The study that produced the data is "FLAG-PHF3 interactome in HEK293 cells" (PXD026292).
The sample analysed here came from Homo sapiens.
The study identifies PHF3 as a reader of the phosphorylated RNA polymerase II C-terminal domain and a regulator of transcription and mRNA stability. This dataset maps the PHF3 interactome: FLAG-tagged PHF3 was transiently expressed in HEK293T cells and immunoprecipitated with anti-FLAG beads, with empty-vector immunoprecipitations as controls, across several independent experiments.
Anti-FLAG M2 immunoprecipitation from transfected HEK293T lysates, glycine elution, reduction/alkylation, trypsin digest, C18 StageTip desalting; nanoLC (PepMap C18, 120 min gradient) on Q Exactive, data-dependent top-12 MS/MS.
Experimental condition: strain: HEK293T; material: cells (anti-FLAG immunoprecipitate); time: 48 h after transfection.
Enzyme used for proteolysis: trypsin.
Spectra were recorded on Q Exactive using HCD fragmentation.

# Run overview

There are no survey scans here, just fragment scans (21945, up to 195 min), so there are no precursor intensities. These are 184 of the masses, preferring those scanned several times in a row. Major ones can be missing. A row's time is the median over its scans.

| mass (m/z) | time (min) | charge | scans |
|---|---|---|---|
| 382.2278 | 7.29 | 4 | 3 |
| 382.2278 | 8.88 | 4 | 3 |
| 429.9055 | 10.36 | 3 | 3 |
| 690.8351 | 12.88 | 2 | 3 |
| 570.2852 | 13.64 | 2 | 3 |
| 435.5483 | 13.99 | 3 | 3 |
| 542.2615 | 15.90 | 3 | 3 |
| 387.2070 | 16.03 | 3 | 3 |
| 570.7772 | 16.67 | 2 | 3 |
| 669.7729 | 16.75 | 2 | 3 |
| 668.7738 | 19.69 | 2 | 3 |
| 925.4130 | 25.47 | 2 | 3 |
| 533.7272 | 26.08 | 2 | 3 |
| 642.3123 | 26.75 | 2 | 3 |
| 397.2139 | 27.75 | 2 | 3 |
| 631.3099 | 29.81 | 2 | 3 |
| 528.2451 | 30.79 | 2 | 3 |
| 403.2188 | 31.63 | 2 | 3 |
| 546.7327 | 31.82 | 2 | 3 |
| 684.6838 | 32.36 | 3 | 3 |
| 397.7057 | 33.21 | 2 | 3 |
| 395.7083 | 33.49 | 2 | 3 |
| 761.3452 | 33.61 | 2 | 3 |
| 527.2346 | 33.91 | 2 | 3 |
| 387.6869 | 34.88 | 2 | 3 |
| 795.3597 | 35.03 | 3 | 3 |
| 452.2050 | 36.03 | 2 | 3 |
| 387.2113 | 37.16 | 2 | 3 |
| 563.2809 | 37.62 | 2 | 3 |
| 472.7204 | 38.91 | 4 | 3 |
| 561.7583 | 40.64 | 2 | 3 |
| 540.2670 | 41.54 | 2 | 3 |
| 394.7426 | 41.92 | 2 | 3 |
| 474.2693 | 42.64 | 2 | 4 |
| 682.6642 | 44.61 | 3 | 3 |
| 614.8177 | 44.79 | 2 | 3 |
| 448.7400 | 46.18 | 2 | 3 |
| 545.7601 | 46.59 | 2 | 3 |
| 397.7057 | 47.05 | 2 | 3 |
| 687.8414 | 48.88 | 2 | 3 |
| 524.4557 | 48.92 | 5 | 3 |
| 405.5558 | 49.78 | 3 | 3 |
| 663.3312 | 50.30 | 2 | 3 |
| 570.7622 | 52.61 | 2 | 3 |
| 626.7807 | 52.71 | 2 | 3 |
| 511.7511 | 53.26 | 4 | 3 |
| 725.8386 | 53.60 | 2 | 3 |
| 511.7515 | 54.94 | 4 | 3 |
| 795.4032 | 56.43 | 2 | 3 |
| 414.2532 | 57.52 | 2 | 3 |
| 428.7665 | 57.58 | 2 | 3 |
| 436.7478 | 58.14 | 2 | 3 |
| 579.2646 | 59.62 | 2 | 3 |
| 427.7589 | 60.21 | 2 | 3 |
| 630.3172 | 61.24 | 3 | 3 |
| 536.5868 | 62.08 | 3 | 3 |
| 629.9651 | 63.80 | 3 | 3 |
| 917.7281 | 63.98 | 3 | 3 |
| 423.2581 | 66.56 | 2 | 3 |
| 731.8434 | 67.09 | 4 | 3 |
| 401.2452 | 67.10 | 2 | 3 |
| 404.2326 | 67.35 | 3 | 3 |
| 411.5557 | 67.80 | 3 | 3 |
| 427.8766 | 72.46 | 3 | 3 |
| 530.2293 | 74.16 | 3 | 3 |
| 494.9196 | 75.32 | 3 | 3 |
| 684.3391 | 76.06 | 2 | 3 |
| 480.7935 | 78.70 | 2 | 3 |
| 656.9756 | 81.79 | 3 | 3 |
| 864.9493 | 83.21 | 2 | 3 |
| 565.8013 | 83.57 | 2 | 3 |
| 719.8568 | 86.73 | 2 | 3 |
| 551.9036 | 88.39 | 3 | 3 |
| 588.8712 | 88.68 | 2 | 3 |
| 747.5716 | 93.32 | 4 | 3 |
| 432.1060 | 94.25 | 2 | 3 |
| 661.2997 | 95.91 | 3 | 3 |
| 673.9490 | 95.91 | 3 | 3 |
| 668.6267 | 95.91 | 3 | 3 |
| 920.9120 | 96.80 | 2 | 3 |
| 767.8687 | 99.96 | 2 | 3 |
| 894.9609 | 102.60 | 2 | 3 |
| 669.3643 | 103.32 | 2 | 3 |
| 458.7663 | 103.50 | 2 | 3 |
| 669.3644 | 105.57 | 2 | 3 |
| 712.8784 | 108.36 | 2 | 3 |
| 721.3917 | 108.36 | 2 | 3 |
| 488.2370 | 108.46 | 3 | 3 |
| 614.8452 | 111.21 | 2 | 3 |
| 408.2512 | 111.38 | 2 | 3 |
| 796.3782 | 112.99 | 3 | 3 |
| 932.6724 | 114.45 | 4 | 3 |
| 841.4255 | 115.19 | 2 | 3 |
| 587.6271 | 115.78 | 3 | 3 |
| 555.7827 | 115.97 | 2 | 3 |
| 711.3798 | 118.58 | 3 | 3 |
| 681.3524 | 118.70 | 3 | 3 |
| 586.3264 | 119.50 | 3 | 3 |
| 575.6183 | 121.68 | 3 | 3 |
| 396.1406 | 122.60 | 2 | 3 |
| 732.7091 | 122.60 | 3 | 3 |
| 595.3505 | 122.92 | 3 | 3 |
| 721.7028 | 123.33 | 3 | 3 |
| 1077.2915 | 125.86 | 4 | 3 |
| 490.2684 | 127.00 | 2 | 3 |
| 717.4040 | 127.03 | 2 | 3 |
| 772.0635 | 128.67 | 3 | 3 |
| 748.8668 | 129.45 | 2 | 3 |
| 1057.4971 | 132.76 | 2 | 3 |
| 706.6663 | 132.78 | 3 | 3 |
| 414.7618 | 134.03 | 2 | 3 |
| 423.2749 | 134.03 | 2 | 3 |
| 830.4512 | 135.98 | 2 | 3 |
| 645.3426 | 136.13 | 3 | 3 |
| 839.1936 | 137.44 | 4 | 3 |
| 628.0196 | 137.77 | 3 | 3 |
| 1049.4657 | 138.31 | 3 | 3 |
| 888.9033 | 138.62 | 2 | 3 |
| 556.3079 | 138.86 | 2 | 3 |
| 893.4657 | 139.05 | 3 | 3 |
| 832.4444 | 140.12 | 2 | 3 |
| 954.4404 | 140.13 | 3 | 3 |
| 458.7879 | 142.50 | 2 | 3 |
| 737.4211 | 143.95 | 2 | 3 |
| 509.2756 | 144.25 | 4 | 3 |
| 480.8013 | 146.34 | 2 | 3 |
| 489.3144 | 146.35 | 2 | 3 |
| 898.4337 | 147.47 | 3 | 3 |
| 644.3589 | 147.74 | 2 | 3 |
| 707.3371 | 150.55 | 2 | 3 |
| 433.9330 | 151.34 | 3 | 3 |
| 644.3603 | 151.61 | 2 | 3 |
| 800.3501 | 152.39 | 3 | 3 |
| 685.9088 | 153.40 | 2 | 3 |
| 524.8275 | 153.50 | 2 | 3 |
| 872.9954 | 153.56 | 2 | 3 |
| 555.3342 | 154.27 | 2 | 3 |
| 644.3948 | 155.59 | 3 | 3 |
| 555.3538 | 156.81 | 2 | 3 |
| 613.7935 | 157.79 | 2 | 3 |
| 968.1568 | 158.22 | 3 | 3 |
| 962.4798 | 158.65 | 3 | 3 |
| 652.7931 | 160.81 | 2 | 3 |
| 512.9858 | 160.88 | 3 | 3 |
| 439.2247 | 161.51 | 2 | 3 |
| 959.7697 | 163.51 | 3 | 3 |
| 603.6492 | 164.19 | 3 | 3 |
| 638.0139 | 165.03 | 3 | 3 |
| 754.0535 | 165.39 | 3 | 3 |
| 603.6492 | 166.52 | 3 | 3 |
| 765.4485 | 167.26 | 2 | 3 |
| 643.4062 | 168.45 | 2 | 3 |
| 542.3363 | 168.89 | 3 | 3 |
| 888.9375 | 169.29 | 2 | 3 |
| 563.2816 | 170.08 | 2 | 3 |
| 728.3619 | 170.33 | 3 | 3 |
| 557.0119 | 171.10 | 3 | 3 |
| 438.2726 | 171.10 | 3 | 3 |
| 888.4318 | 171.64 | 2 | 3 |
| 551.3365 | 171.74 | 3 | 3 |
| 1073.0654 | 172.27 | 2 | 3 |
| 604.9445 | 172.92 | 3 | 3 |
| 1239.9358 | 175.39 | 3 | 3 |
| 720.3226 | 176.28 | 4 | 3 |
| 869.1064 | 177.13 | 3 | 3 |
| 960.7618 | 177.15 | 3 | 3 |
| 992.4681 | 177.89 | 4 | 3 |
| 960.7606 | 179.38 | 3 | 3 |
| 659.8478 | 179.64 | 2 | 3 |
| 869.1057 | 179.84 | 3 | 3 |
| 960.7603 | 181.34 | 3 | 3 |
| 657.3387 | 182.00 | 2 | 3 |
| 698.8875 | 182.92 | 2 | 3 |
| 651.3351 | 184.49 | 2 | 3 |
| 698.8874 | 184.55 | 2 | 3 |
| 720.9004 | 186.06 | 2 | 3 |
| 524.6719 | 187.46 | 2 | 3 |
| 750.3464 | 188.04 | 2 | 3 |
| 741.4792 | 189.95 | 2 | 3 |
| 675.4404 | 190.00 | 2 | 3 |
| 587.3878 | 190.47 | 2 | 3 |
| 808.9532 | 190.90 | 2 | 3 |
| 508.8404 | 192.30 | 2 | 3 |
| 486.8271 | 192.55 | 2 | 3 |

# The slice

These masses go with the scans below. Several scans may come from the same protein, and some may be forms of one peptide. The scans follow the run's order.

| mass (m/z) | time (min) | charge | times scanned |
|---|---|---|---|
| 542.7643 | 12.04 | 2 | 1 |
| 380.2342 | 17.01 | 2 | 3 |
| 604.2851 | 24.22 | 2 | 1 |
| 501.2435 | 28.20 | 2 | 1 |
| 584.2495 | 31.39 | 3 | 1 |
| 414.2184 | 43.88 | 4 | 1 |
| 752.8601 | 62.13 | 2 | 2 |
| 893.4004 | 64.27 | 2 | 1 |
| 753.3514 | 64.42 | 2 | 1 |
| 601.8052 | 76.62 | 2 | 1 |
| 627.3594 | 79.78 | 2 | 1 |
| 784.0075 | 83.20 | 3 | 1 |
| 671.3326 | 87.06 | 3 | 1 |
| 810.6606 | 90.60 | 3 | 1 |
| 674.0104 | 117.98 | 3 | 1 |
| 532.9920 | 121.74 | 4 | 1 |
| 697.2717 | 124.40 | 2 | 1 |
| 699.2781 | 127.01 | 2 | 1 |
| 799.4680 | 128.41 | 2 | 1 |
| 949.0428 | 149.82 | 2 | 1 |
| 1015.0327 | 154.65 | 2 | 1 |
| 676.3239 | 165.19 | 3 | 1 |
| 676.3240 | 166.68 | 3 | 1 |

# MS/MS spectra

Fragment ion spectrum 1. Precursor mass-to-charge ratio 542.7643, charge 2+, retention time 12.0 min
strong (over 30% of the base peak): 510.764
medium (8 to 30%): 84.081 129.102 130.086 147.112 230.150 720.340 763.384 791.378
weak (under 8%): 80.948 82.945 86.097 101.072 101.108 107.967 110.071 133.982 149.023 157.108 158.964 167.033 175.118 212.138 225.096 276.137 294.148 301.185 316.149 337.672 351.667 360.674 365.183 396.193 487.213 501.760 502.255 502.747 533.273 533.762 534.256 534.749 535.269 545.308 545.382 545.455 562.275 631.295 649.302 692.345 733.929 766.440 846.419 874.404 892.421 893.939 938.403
Candidate: RSGNFSAAM(+15.99)K, probability 99%
Source protein: Protein SON (SON, P18583)
Fragment assignments:
ion	m/z
imm. K-NH3	84.081
imm. K	101.108
y1-H2O	129.102
y1-NH3	130.086
y1	147.112
y2-CH4SO	230.150
y2-H2O	276.137
y2	294.148
y3-CH4SO	301.185
b6-H2O 2+	316.149
b7-H2O 2+	351.667
b7 2+	360.674
y3	365.183
b8 2+	396.193
precursor-CH4SO 2+	510.764
precursor-H2O 2+	533.762
b5	562.275
b6-H2O	631.295
b6	649.302
a7	692.345
b7	720.340
a8	763.384
b8	791.378
b9	938.403

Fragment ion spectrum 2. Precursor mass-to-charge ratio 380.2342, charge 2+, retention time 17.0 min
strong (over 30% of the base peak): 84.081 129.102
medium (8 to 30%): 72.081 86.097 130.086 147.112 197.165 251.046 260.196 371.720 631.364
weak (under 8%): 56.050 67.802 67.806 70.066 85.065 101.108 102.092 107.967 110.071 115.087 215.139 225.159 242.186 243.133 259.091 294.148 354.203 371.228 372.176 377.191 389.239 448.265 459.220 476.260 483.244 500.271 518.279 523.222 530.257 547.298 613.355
Candidate: ELGISIK, probability 35% or LVSAELK, probability 20%
More than one peptide fits the precursor and some of the fragments.
Source protein: Small ribosomal subunit protein uS10m (MRPS10, P82664) (or a close relative), if the peptide is right
Fragment assignments for the first candidate:
ion	m/z
imm. K-NH3	84.081
imm. L/I	86.097
imm. K	101.108
y1-H2O	129.102
y1-NH3	130.086
y1	147.112
a2	215.139
y2-H2O	242.186
b2	243.133
y2	260.196
precursor-H2O 2+	371.228
precursor-NH3 2+	371.720
b5	500.271
b6	613.355

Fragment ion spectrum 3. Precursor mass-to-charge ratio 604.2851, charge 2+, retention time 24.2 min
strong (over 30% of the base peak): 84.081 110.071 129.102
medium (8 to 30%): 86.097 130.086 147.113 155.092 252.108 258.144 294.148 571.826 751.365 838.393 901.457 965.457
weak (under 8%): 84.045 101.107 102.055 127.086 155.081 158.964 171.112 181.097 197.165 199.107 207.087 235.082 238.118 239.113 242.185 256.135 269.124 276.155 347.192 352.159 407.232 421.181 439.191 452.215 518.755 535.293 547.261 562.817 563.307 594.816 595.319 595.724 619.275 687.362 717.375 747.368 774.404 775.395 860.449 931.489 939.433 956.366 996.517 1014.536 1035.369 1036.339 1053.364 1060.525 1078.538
Candidate: GGGPTSSEQIM(+15.99)K, probability 99%
Source protein: Apoptosis regulator BAX (BAX, Q07812)
Fragment assignments:
ion	m/z
imm. E-H2O	84.045
imm. K-NH3	84.081
imm. L/I	86.097
imm. K	101.107
imm. E	102.055
y1-H2O	129.102
y1-NH3	130.086
y1	147.113
b4	269.124
y2	294.148
b5-H2O	352.159
y3	407.232
b6-H2O	439.191
y9 2+	518.755
y4	535.293
y10 2+	547.261
y6-CH4SO	687.362
y6	751.365
y7	838.393
y8	939.433

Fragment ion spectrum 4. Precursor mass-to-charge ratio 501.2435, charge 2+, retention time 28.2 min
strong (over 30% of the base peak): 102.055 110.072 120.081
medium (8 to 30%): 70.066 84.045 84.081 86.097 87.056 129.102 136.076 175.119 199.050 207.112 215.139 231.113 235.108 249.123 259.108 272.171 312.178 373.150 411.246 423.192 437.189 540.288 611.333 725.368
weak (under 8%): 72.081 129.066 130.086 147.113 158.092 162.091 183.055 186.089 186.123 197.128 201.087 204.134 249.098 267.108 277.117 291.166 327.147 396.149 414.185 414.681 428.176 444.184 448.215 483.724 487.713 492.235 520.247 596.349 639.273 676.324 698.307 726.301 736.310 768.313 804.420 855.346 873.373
Candidate: EFNAEVHR, probability 99%
Source protein: Large ribosomal subunit protein uL18 (RPL5, P46777)
Fragment assignments:
ion	m/z
imm. V	72.081
imm. E-H2O	84.045
imm. N	87.056
a1	102.055
imm. H	110.072
imm. F	120.081
y1-NH3	158.092
y1	175.119
internal-NA	186.089
internal-AE	201.087
a2	249.123
b2-H2O	259.108
b2	277.117
y2	312.178
b3-H2O	373.150
y3	411.246
b7 2+	414.185
b4-H2O	444.184
precursor-H2O 2+	492.235
y4	540.288
y6	725.368

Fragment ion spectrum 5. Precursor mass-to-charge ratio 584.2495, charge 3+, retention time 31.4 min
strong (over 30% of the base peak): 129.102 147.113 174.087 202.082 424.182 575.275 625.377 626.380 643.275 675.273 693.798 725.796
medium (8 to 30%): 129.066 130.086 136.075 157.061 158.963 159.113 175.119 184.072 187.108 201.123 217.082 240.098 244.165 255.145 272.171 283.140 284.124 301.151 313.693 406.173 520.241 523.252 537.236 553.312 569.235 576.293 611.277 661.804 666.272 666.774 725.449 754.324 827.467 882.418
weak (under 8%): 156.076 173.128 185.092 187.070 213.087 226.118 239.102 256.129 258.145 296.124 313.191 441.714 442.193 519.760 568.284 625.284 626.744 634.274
Candidate: NSVTPDMM(+31.99)EEM(+15.99)YKK, probability 15% or NSVTPDM(+31.99)MEEM(+15.99)YKK, probability 10% or NSVTPDM(+31.99)M(+15.99)EEMYKK, probability 10%
The fragments leave the site open.
Source protein: Large ribosomal subunit protein uL18 (RPL5, P46777), if the peptide is right
Fragment assignments for the first candidate:
ion	m/z
y1-H2O	129.102
y1-NH3	130.086
imm. Y	136.075
y1	147.113
a2	174.087
b2-H2O	184.072
b2	202.082
b3-H2O	283.140
b3-NH3	284.124
b3	301.151
y8-CH4SO 2+	537.236
y4-NH3	568.284
y8 2+	569.235
y9 2+	626.744
y10-CH4SO 2+	643.275
y10-H2O 2+	666.272
y10-H2O 2+ iso1	666.774
y10 2+	675.273
y11-CH4SO 2+	693.798
y11 2+	725.796

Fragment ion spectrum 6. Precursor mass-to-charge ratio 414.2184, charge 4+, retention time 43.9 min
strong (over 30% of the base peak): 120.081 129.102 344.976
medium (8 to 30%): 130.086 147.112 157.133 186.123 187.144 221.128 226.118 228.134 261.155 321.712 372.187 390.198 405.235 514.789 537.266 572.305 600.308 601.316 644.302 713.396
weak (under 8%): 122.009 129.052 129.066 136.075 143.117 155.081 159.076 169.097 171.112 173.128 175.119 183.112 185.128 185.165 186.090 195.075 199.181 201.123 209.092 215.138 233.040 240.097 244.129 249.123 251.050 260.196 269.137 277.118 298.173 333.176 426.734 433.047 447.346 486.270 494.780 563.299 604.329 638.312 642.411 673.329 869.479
Candidate: KKIEQQGGFTFENK, probability 99%
Source protein: Importin-8 (IPO8, O15397)
Fragment assignments:
ion	m/z
imm. F	120.081
b2 2+	129.102
y1-NH3	130.086
y1	147.112
internal-FT-CO	221.128
y2-NH3	244.129
internal-FT	249.123
y2	261.155
y4 2+	269.137
internal-FE	277.118
y3-H2O	372.187
y3	390.198
b8-NH3 2+	426.734
y4	537.266
y5	638.312
b8	869.479

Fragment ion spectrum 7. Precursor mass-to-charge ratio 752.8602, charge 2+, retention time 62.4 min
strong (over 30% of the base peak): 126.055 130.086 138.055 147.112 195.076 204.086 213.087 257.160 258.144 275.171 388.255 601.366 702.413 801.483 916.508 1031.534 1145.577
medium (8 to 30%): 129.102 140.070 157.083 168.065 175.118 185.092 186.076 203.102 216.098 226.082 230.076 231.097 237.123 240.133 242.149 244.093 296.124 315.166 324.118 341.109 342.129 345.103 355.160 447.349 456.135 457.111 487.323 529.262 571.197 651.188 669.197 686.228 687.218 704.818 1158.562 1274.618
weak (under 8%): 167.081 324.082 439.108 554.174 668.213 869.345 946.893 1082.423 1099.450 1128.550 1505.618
Candidate: ETENDDVTNVIQK, probability 99%
Source protein: Importin-8 (IPO8, O15397)
Fragment assignments:
ion	m/z
y1-H2O	129.102
y1-NH3	130.086
y1	147.112
a2	203.102
b2-H2O	213.087
internal-TN	216.098
internal-EN-H2O	226.082
internal-ND	230.076
b2	231.097
internal-IQ	242.149
internal-EN	244.093
y2-H2O	257.160
y2-NH3	258.144
y2	275.171
internal-VTN	315.166
b3-H2O	342.129
internal-NDD	345.103
y3	388.255
y4	487.323
b5-H2O	571.197
y5	601.366
b6-H2O	686.228
y6	702.413
y7	801.483
y8	916.508
y9	1031.534
b10-H2O	1099.450
y10-NH3	1128.550
y10	1145.577
y11	1274.618

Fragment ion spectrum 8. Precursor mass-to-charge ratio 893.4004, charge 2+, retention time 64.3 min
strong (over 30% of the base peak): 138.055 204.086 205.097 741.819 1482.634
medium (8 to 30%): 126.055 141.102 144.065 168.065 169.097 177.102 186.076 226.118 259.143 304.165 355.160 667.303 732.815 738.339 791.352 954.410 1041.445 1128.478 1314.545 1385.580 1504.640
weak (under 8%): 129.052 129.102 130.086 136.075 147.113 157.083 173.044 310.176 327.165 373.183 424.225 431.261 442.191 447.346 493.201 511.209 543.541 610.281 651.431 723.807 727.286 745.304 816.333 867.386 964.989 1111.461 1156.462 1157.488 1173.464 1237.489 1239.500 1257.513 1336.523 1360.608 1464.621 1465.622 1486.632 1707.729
Candidate: GFVPAGESSSEAGGENYK, probability 99%
Source protein: Latent-transforming growth factor beta-binding protein 1 (LTBP1, Q14766)
Fragment assignments:
ion	m/z
y1-H2O	129.102
y1-NH3	130.086
imm. Y	136.075
internal-PA-CO	141.102
y1	147.113
internal-PA	169.097
a2	177.102
b2	205.097
internal-PAG	226.118
b3	304.165
y2	310.176
internal-PAGE	355.160
internal-PAGES	442.191
y5	610.281
y6	667.303
y15-H2O 2+	732.815
y7	738.339
y15 2+	741.819
y16 2+	791.352
y8	867.386
y9	954.410
y10	1041.445
y11-NH3	1111.461
y11	1128.478
y12-H2O	1239.500
y12	1257.513
y13	1314.545
y14	1385.580
y15-H2O	1464.621
y15-H2O iso1	1465.622
y15	1482.634

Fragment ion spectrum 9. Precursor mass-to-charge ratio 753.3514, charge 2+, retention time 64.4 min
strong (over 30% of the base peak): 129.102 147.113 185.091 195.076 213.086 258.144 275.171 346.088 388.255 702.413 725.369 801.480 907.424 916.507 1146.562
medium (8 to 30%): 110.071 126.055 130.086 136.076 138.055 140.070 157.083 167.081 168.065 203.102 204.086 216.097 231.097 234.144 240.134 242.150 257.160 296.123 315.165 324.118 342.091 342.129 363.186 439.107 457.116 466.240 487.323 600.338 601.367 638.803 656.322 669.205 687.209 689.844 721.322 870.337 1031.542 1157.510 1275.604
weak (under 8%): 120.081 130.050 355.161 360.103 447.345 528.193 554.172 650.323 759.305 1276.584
Compared with scan 7, the neutral mass is about 0.98 Da heavier. The peaks in common include that scan's y2, y3, y4, y5, y6, y7, y8 and y9. Shifted by that mass: that scan's y10 to 1146.562, y11 to 1275.604.
Candidate: ETEN(+0.98)DDVTNVIQK, probability 99%
Source protein: Importin-8 (IPO8, O15397)
Fragment assignments:
ion	m/z
y1-H2O	129.102
y1-NH3	130.086
y1	147.113
a2	203.102
b2-H2O	213.086
internal-TN	216.097
b2	231.097
internal-IQ	242.150
y2-H2O	257.160
y2-NH3	258.144
y2	275.171
internal-VTN	315.165
internal-EN(+0.98)D-H2O	342.091
b3-H2O	342.129
internal-N(+0.98)DD	346.088
internal-EN(+0.98)D	360.103
y3	388.255
y4	487.323
y5	601.367
b6-H2O	687.209
y6	702.413
y7	801.480
y8	916.507
y9	1031.542
y10	1146.562
y11	1275.604

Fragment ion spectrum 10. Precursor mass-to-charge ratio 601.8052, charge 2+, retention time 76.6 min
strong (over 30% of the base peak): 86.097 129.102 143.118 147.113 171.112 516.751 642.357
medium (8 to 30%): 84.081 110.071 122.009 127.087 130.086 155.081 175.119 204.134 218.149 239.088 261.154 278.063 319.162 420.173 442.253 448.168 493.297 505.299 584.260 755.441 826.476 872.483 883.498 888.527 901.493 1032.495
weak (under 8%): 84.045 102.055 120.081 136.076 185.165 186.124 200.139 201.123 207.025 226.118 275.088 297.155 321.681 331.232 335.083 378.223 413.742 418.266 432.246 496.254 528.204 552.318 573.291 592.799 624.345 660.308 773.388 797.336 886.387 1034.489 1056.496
Candidate: GLC(+45.99)GAIHSSIAK, probability 99%
Source protein: ATP synthase F(1) complex subunit gamma, mitochondrial (ATP5F1C, P36542)
Fragment assignments:
ion	m/z
imm. K-NH3	84.081
imm. L/I	86.097
imm. H	110.071
y1-H2O	129.102
y1-NH3	130.086
a2	143.118
y1	147.113
b2	171.112
y2-H2O	200.139
y2-NH3	201.123
internal-C(+45.99)G	207.025
y2	218.149
internal-C(+45.99)GA	278.063
y6 2+	321.681
y3	331.232
y7 2+	378.223
y8 2+	413.742
y4	418.266
a5	420.173
y9 2+	442.253
b5	448.168
y5	505.299
y10 2+	516.751
y11 2+	573.291
precursor-H2O 2+	592.799
y6-H2O	624.345
y6	642.357
y7	755.441
y8	826.476
y9	883.498
y10	1032.495
b11	1056.496

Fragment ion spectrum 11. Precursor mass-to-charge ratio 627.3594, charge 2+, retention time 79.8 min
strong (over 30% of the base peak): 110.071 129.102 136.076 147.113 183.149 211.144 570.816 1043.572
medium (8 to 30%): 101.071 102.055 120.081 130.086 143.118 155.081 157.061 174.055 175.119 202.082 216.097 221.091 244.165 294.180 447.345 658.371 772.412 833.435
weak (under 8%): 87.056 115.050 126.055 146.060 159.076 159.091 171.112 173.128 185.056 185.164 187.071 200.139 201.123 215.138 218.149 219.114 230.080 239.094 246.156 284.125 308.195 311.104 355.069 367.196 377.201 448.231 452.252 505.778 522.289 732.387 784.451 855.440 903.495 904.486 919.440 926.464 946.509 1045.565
Candidate: LPPITGGASELAK, probability 99%
Source protein: Protein LIAT1 (LIAT1, Q6ZQX7)
Fragment assignments:
ion	m/z
imm. E	102.055
y1-H2O	129.102
y1-NH3	130.086
y1	147.113
a2	183.149
y2-H2O	200.139
y2-NH3	201.123
b2	211.144
internal-TGG	216.097
y2	218.149
b3	308.195
y11 2+	522.289
y12 2+	570.816
y8	732.387
y9	833.435
y11	1043.572

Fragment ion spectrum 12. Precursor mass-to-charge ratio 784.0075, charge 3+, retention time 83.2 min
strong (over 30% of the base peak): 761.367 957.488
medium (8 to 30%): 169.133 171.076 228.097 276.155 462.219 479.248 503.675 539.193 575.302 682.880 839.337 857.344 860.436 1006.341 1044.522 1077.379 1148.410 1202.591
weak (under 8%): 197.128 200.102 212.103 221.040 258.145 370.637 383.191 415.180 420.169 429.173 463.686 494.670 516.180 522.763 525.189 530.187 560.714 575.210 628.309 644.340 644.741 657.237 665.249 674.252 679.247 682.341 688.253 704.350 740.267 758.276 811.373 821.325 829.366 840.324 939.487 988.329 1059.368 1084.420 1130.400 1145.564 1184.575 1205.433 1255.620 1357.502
Candidate: EM(+15.99)EHNTVC(+45.99)AAGTSPVGEIGEEK, probability 99%
Source protein: Protein SON (SON, P18583)
Fragment assignments:
ion	m/z
internal-PV-CO	169.133
internal-PV	197.128
internal-AAG	200.102
internal-C(+45.99)A	221.040
y2-H2O	258.145
y2	276.155
b6-H2O 2+	370.637
internal-PVGE	383.191
b7-H2O 2+	420.169
b7 2+	429.173
y4	462.219
y9 2+	479.248
b8-H2O 2+	494.670
b8 2+	503.675
y10 2+	522.763
b9-H2O 2+	530.187
b9 2+	539.193
y5	575.302
y13-H2O 2+	628.309
b12-H2O 2+	644.741
b13-H2O 2+	688.253
y6	704.350
b6-H2O	740.267
b6	758.276
y7	761.367
b7-H2O	839.337
b7-NH3	840.324
b7	857.344
y8	860.436
y9	957.488
b8-H2O	988.329
b8	1006.341
y10	1044.522
b9-H2O	1059.368
b9	1077.379
b10-CH4SO	1084.420
b10-H2O	1130.400
y11	1145.564
b10	1148.410
y12-H2O	1184.575
y12	1202.591
b11	1205.433
y13-H2O	1255.620

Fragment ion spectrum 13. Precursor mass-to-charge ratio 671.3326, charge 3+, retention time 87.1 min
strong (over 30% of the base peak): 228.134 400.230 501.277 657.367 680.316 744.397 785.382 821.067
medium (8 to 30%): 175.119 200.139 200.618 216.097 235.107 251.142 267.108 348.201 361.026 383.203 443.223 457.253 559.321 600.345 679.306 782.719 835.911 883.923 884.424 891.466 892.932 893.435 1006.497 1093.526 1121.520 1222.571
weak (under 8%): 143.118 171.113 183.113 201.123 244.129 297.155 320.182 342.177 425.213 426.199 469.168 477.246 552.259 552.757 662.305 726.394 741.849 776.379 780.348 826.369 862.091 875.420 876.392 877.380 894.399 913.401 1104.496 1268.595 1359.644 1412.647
Candidate: GGLNTPLHESDFSGVTPQR, probability 99%
Source protein: Cell division cycle 5-like protein (CDC5L, Q99459)
Fragment assignments:
ion	m/z
internal-GL-CO	143.118
internal-GL	171.113
y1	175.119
internal-VT-H2O	183.113
a3	200.139
y3 2+	200.618
internal-VT	201.123
internal-NT	216.097
b3	228.134
internal-FS	235.107
internal-SGV	244.129
y4 2+	251.142
internal-HE	267.108
y6-H2O 2+	320.182
b4	342.177
internal-PLH	348.201
y3-NH3	383.203
y3	400.230
b5-H2O	425.213
b5-NH3	426.199
b5	443.223
internal-HESD	469.168
internal-PLHE	477.246
y4	501.277
b11-H2O 2+	552.259
b11-H2O 2+ iso1	552.757
y5	600.345
y6	657.367
internal-PLHESD	679.306
y12 2+	680.316
y7-H2O	726.394
y7	744.397
y14-H2O 2+	776.379
y14 2+	785.382
y15 2+	835.911
y16-H2O 2+	883.923
y16-NH3 2+	884.424
y8	891.466
y16 2+	892.932
y16 2+ iso1	893.435
b10	1006.497
y10	1093.526
b11-NH3	1104.496
b11	1121.520
y11	1222.571
b12	1268.595
b14	1412.647

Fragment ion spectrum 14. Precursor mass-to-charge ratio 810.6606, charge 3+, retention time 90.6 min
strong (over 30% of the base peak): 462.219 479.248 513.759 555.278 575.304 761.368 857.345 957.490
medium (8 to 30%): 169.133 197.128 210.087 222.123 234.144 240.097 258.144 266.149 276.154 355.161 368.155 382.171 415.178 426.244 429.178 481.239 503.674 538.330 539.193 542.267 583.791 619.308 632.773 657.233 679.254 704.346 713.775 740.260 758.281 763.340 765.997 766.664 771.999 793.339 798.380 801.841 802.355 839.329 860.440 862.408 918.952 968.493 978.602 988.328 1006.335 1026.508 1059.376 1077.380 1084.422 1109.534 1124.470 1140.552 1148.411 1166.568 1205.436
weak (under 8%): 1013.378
Compared with scan 12, this peptide measures about 79.96 Da heavier. The peaks in common include scan 12's y2, y4, y5, y6, y7, y8, y9 and y9 2+.
Candidate: EM(+15.99)EHNTVC(+45.99)AAGTS(+79.97)PVGEIGEEK, probability 85% or EMEH(+15.99)NTVC(+45.99)AAGTS(+79.97)PVGEIGEEK, probability 10%
The fragments leave the site open.
Source protein: Protein SON (SON, P18583)
Fragment assignments for the first candidate:
ion	m/z
internal-PV-CO	169.133
internal-PV	197.128
y2-H2O	258.144
y2	276.154
b7 2+	429.178
y4	462.219
y9 2+	479.248
b8 2+	503.674
y10-H3PO4 2+	513.759
b9 2+	539.193
y5	575.304
y12-H2O 2+	632.773
b5	657.233
y6	704.346
b6-H2O	740.260
b6	758.281
y7	761.368
b7-H2O	839.329
b7	857.345
y8	860.440
y9	957.490
b8-H2O	988.328
b8	1006.335
b19 2+	1013.378
y10-H3PO4	1026.508
b9-H2O	1059.376
b9	1077.380
b10-CH4SO	1084.422
b10	1148.411
b11	1205.436

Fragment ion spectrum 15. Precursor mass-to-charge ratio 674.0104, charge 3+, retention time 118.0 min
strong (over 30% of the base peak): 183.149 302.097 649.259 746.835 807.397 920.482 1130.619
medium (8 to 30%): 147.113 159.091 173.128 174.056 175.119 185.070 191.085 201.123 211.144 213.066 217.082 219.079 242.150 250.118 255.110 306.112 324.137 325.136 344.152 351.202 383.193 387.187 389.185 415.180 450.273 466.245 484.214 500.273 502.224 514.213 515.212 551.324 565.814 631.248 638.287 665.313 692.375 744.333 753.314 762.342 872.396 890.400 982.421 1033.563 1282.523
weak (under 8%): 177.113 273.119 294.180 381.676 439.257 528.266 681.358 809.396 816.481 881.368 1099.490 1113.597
Candidate: AGGSASAM(+15.99)LQPLLDNQVGFK, probability 99%
Source protein: Proteasome subunit beta type-1 (PSMB1, P20618)
Fragment assignments:
ion	m/z
y1	147.113
internal-PL-CO	183.149
internal-AM(+15.99)-CO	191.085
internal-PL	211.144
internal-AM(+15.99)	219.079
internal-LQ	242.150
b4-H2O	255.110
b4	273.119
y2	294.180
internal-SAM(+15.99)	306.112
b5	344.152
y3	351.202
internal-M(+15.99)LQ	389.185
internal-PLLD	439.257
y4	450.273
b7-H2O	484.214
b7	502.224
y10 2+	565.814
b8-H2O	631.248
b8	649.259
internal-PLLDNQ	681.358
y6	692.375
b9-H2O	744.333
b9	762.342
y7	807.397
b10-H2O	872.396
b10	890.400
y8	920.482
y9	1033.563
y10-NH3	1113.597
y10	1130.619

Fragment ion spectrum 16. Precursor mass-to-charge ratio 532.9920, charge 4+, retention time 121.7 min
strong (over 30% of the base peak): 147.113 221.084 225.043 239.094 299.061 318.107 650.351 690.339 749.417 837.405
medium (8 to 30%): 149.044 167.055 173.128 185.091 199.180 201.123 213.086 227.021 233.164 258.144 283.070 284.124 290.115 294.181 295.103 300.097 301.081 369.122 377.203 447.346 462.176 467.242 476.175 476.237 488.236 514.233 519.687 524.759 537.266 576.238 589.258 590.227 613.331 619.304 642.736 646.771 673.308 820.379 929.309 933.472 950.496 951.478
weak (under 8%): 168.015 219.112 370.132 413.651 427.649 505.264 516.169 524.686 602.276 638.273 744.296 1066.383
Candidate: DPDDHTVC(+45.99)HLLFANQTEK, probability 99%
Source protein: NADH-cytochrome b5 reductase 3 (CYB5R3, P00387)
Fragment assignments:
ion	m/z
y1	147.113
a2	185.091
b2	213.086
y2-H2O	258.144
y3	377.203
y8-NH3 2+	467.242
y4-NH3	488.236
y4	505.264
b9-H2O 2+	524.686
b10 2+	590.227
y5-NH3	602.276
y5	619.304
b11 2+	646.771
y6-NH3	673.308
y6	690.339
y7-NH3	820.379
y7	837.405
b8	929.309
y8-NH3	933.472
y8	950.496
b9	1066.383

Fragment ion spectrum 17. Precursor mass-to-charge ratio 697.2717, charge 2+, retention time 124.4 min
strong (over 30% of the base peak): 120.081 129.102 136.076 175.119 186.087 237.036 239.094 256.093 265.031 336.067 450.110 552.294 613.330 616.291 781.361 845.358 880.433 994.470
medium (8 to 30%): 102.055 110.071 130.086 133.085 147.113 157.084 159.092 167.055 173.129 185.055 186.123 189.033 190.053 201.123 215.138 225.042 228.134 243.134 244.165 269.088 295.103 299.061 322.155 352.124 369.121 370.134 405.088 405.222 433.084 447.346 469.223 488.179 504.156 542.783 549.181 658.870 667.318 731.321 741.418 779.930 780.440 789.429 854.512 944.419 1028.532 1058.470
Candidate: DC(+45.99)ANVNDFFM(+15.99)R, probability 99%
Source protein: Serine/threonine-protein kinase RIO1 (RIOK1, Q9BRS2)
Fragment assignments:
ion	m/z
imm. F	120.081
y1	175.119
a2	237.036
b2	265.031
y2	322.155
b3	336.067
y3-CH4SO	405.222
b4-NH3	433.084
b4	450.110
y3	469.223
b5	549.181
y4-CH4SO	552.294
y4	616.291
y5-CH4SO	667.318
y5	731.321
y6-CH4SO	781.361
y6	845.358
y7-CH4SO	880.433
y7	944.419
y8-CH4SO	994.470
y8	1058.470

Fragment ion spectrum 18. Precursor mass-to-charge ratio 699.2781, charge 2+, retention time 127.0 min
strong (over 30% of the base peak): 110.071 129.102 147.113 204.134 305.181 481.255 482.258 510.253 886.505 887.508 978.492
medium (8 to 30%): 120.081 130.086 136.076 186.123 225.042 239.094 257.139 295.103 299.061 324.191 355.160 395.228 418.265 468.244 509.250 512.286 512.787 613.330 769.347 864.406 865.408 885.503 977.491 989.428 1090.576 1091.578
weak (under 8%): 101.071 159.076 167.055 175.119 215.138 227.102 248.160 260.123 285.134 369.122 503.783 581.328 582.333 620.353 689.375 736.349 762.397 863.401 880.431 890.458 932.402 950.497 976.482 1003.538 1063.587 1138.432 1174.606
Candidate: TGTC(+45.99)GYC(+45.99)GLQFR, probability 90%
Source protein: NADH dehydrogenase [ubiquinone] iron-sulfur protein 6, mitochondrial (NDUFS6, O75380)
Fragment assignments:
ion	m/z
imm. Q	101.071
imm. F	120.081
imm. Y	136.076
b2	159.076
y1	175.119
b3	260.123
y5	620.353
y6	769.347
y7	932.402
y8	989.428
y9	1138.432

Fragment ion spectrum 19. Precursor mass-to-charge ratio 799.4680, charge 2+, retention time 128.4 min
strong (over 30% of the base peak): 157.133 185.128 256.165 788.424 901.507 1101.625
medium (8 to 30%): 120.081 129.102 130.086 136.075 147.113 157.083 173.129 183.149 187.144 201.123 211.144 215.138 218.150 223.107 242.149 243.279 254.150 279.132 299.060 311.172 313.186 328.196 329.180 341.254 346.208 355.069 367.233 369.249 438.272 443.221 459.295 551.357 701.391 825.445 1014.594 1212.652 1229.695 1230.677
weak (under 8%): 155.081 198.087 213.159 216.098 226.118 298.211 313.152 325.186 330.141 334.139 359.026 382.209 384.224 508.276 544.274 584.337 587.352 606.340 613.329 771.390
Candidate: ALALQSLISNQIQAK, probability 99%
Source protein: Importin-8 (IPO8, O15397)
Fragment assignments:
ion	m/z
y1-H2O	129.102
y1-NH3	130.086
y1	147.113
a2	157.133
b2	185.128
internal-QS-H2O	198.087
y2-NH3	201.123
internal-QS	216.098
y2	218.150
internal-LQ	242.149
b3	256.165
internal-LAL	298.211
internal-ALQ	313.186
y3-H2O	328.196
y3-NH3	329.180
internal-SNQ	330.141
a4	341.254
y3	346.208
b4	369.249
internal-ISNQ	443.221
y4	459.295
b6	584.337
y5	587.352
y11-H2O 2+	606.340
y6	701.391
y7	788.424
y8	901.507
y9	1014.594
y10	1101.625
y11-NH3	1212.652

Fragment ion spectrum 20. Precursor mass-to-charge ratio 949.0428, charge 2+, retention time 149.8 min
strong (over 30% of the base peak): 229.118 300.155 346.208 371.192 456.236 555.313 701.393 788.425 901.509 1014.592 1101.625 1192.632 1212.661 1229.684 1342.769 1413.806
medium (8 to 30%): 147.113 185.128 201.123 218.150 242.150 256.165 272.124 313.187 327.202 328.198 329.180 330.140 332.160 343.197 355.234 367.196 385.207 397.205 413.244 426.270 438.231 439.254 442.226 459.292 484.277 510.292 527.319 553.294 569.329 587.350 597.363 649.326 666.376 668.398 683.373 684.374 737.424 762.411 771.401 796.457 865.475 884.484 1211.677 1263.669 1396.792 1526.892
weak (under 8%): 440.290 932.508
Compared with scan 19, this peptide measures about 299.15 Da heavier. The peaks in common include scan 19's y3, y4, y5, y6, y7, y8, y9 and y10. Moved by the same mass: that scan's b2 to 484.277 (b5 here), b3 to 555.313 (b6 here), b4 to 668.398 (b7 here).
Candidate: VEAALALQSLISNQIQAK, probability 99%
Source protein: Importin-8 (IPO8, O15397)
Fragment assignments:
ion	m/z
y1	147.113
internal-AL	185.128
a2	201.123
y2	218.150
b2	229.118
internal-LQ	242.150
internal-AAL	256.165
internal-EAA	272.124
b3	300.155
internal-ALQ	313.187
internal-AALA	327.202
y3-H2O	328.198
y3-NH3	329.180
internal-SNQ	330.140
a4	343.197
y3	346.208
b4	371.192
internal-EAAL	385.207
internal-LALQ	426.270
y4	459.292
b5	484.277
a6	527.319
b6	555.313
y5	587.350
b7	668.398
y6	701.393
y7-NH3	771.401
y7	788.425
b8	796.457
b9-H2O	865.475
y8-NH3	884.484
y8	901.509
y9	1014.592
y10	1101.625
y11-H2O	1211.677
y11-NH3	1212.661
y11	1229.684
y12	1342.769
y13	1413.806
y14	1526.892
Another precursor seems to contribute: NLNPHSTM(+15.99)DSILGALAPYAVLSSSNVR, 3+, precursor 948.48. Ions: y6 649.326, y7 762.411, y9 932.508, y11 1192.632, y12 1263.669

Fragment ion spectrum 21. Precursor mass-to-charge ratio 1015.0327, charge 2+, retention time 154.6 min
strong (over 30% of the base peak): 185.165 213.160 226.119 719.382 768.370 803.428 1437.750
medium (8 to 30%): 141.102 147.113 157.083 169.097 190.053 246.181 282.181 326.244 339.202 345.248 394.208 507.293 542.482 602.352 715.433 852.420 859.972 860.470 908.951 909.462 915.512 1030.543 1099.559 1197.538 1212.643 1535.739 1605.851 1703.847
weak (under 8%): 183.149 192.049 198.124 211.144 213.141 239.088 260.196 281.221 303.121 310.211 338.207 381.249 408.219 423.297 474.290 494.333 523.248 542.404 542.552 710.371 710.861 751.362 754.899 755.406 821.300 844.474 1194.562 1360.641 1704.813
Candidate: LVLPAPQIS(+79.97)DAELQEVVK, probability 99%
Source protein: Cell division cycle 5-like protein (CDC5L, Q99459)
Fragment assignments:
ion	m/z
internal-PA-CO	141.102
y1	147.113
internal-PA	169.097
internal-LP-CO	183.149
a2	185.165
internal-PQ-CO	198.124
internal-LP	211.144
b2	213.160
internal-PQ	226.119
y2	246.181
internal-LPA	282.181
internal-VLP	310.211
b3	326.244
internal-PQI	339.202
y3	345.248
internal-VLPA	381.249
internal-PAPQ	394.208
b4	423.297
y4	474.290
b5	494.333
internal-PAPQI	507.293
y5	602.352
y6	715.433
y13-H3PO4 2+	719.382
y14-H3PO4 2+	754.899
y14-H3PO4 2+ iso1	755.406
y13 2+	768.370
y15-H3PO4 2+	803.428
y7	844.474
y15 2+	852.420
y16-H3PO4 2+	859.972
y16-H3PO4 2+ iso1	860.470
y16 2+	908.951
y8	915.512
y9	1030.543
y10-H3PO4	1099.559
y10	1197.538
y11-H3PO4	1212.643
y13-H3PO4	1437.750
y13	1535.739
y15-H3PO4	1605.851
y15	1703.847

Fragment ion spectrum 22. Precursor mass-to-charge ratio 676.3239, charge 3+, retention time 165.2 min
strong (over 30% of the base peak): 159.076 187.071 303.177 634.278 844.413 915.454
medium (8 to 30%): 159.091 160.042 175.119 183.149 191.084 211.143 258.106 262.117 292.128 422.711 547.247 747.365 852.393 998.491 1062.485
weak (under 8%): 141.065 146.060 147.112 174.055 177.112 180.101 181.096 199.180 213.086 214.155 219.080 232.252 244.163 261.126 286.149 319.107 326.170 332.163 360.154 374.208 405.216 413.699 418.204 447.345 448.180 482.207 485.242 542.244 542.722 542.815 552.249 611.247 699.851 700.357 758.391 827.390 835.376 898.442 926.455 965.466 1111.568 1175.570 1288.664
Candidate: DAAW(+3.99)YQLLM(+15.99)APLSEDQR, probability 90%
Source protein: Importin-8 (IPO8, O15397)
Fragment assignments:
ion	m/z
a2	159.076
imm. W	159.091
y1	175.119
internal-PL-CO	183.149
b2	187.071
internal-M(+15.99)A-CO	191.084
internal-PL	211.143
internal-M(+15.99)A	219.080
b3	258.106
internal-LM(+15.99)	261.126
internal-AW(+3.99)	262.117
y2-NH3	286.149
internal-YQ	292.128
y2	303.177
internal-LM(+15.99)A	332.163
internal-LLM(+15.99)	374.208
y3	418.204
y7 2+	422.711
b4	448.180
internal-PLSED	542.244
y4	547.247
b5	611.247
y5	634.278
y12-H2O 2+	699.851
y6	747.365
y7-NH3	827.390
y7	844.413
b7	852.393
y8	915.454
b8	965.466
y9-CH4SO	998.491
y9	1062.485
y10-CH4SO	1111.568
y10	1175.570
y11	1288.664

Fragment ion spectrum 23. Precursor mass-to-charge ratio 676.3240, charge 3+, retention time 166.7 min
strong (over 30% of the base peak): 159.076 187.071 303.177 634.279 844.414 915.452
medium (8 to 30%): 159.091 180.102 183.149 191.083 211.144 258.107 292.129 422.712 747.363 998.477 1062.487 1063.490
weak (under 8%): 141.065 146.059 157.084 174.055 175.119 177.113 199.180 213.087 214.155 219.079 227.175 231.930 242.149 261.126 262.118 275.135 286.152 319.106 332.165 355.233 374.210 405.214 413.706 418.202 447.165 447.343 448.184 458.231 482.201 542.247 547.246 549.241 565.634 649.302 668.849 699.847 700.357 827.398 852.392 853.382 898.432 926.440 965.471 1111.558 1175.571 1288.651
Same precursor as scan 22. The peaks in common include that scan's y5, y6, y7, y7 2+, y8, y9, y10 and y11.
Candidate: DAAW(+3.99)YQLLM(+15.99)APLSEDQR, probability 90%
Source protein: Importin-8 (IPO8, O15397)
Fragment assignments:
ion	m/z
a2	159.076
imm. W	159.091
y1	175.119
internal-PL-CO	183.149
b2	187.071
internal-M(+15.99)A-CO	191.083
internal-LL-CO	199.180
internal-PL	211.144
internal-QL-CO	214.155
internal-M(+15.99)A	219.079
internal-LL	227.175
internal-QL	242.149
b3	258.107
internal-LM(+15.99)	261.126
internal-AW(+3.99)	262.118
y2-NH3	286.152
internal-YQ	292.129
y2	303.177
internal-LM(+15.99)A	332.165
internal-QLL	355.233
internal-LLM(+15.99)	374.210
internal-YQL	405.214
y7-H2O 2+	413.706
y3	418.202
y7 2+	422.712
b4	448.184
y8 2+	458.231
internal-W(+3.99)YQ	482.201
internal-PLSED	542.247
y4	547.246
y5	634.279
y6	747.363
y7	844.414
b7	852.392
y8-NH3	898.432
y8	915.452
b8	965.471
y9	1062.487
y9 iso1	1063.490
y10	1175.571
y11	1288.651

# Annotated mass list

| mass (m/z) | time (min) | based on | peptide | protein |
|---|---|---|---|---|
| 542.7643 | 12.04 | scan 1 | RSGNFSAAM(+15.99)K | SON |
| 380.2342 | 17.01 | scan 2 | ELGISIK (only a guess) | MRPS10 (or a close relative), if the peptide is right |
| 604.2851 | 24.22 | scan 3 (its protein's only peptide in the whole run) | GGGPTSSEQIM(+15.99)K | BAX (rests on one peptide) |
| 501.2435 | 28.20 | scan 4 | EFNAEVHR | RPL5 |
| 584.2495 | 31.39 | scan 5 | NSVTPDMM(+31.99)EEM(+15.99)YKK (only a guess) | RPL5, if the peptide is right |
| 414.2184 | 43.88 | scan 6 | KKIEQQGGFTFENK | IPO8 |
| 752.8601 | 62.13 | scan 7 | ETENDDVTNVIQK | IPO8 |
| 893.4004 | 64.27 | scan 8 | GFVPAGESSSEAGGENYK | LTBP1 |
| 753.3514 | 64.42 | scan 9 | ETEN(+0.98)DDVTNVIQK | IPO8 |
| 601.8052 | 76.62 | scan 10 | GLC(+45.99)GAIHSSIAK | ATP5F1C |
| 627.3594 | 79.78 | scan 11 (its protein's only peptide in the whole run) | LPPITGGASELAK | LIAT1 (rests on one peptide) |
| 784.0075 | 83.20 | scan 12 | EM(+15.99)EHNTVC(+45.99)AAGTSPVGEIGEEK | SON |
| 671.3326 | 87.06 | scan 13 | GGLNTPLHESDFSGVTPQR | CDC5L |
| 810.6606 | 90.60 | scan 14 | EM(+15.99)EHNTVC(+45.99)AAGTS(+79.97)PVGEIGEEK (site uncertain) | SON |
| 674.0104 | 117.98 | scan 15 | AGGSASAM(+15.99)LQPLLDNQVGFK | PSMB1 |
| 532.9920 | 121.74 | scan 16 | DPDDHTVC(+45.99)HLLFANQTEK | CYB5R3 |
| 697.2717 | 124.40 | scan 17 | DC(+45.99)ANVNDFFM(+15.99)R | RIOK1 |
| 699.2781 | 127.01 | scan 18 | TGTC(+45.99)GYC(+45.99)GLQFR | NDUFS6 |
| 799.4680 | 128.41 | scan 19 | ALALQSLISNQIQAK | IPO8 |
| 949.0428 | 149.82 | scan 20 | VEAALALQSLISNQIQAK | IPO8 |
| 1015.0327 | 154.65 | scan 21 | LVLPAPQIS(+79.97)DAELQEVVK | CDC5L |
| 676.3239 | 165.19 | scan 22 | DAAW(+3.99)YQLLM(+15.99)APLSEDQR | IPO8 |
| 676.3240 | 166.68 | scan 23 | DAAW(+3.99)YQLLM(+15.99)APLSEDQR | IPO8 |

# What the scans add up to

- Scans 1, 12 and 14: 2 peptides of Protein SON (SON, P18583). These scans cover residues 1544-1565 and 2356-2365 of its 2426 residues.
- Scans 6, 7, 9, 19, 20, 22 and 23: 5 peptides of Importin-8 (IPO8, O15397). These scans cover residues 516-533, 553-565, 972-988 and 1009-1022 of its 1037 residues.
- Scans 13 and 21: 2 peptides of Cell division cycle 5-like protein (CDC5L, Q99459). These scans cover residues 295-312 and 381-399 of its 802 residues.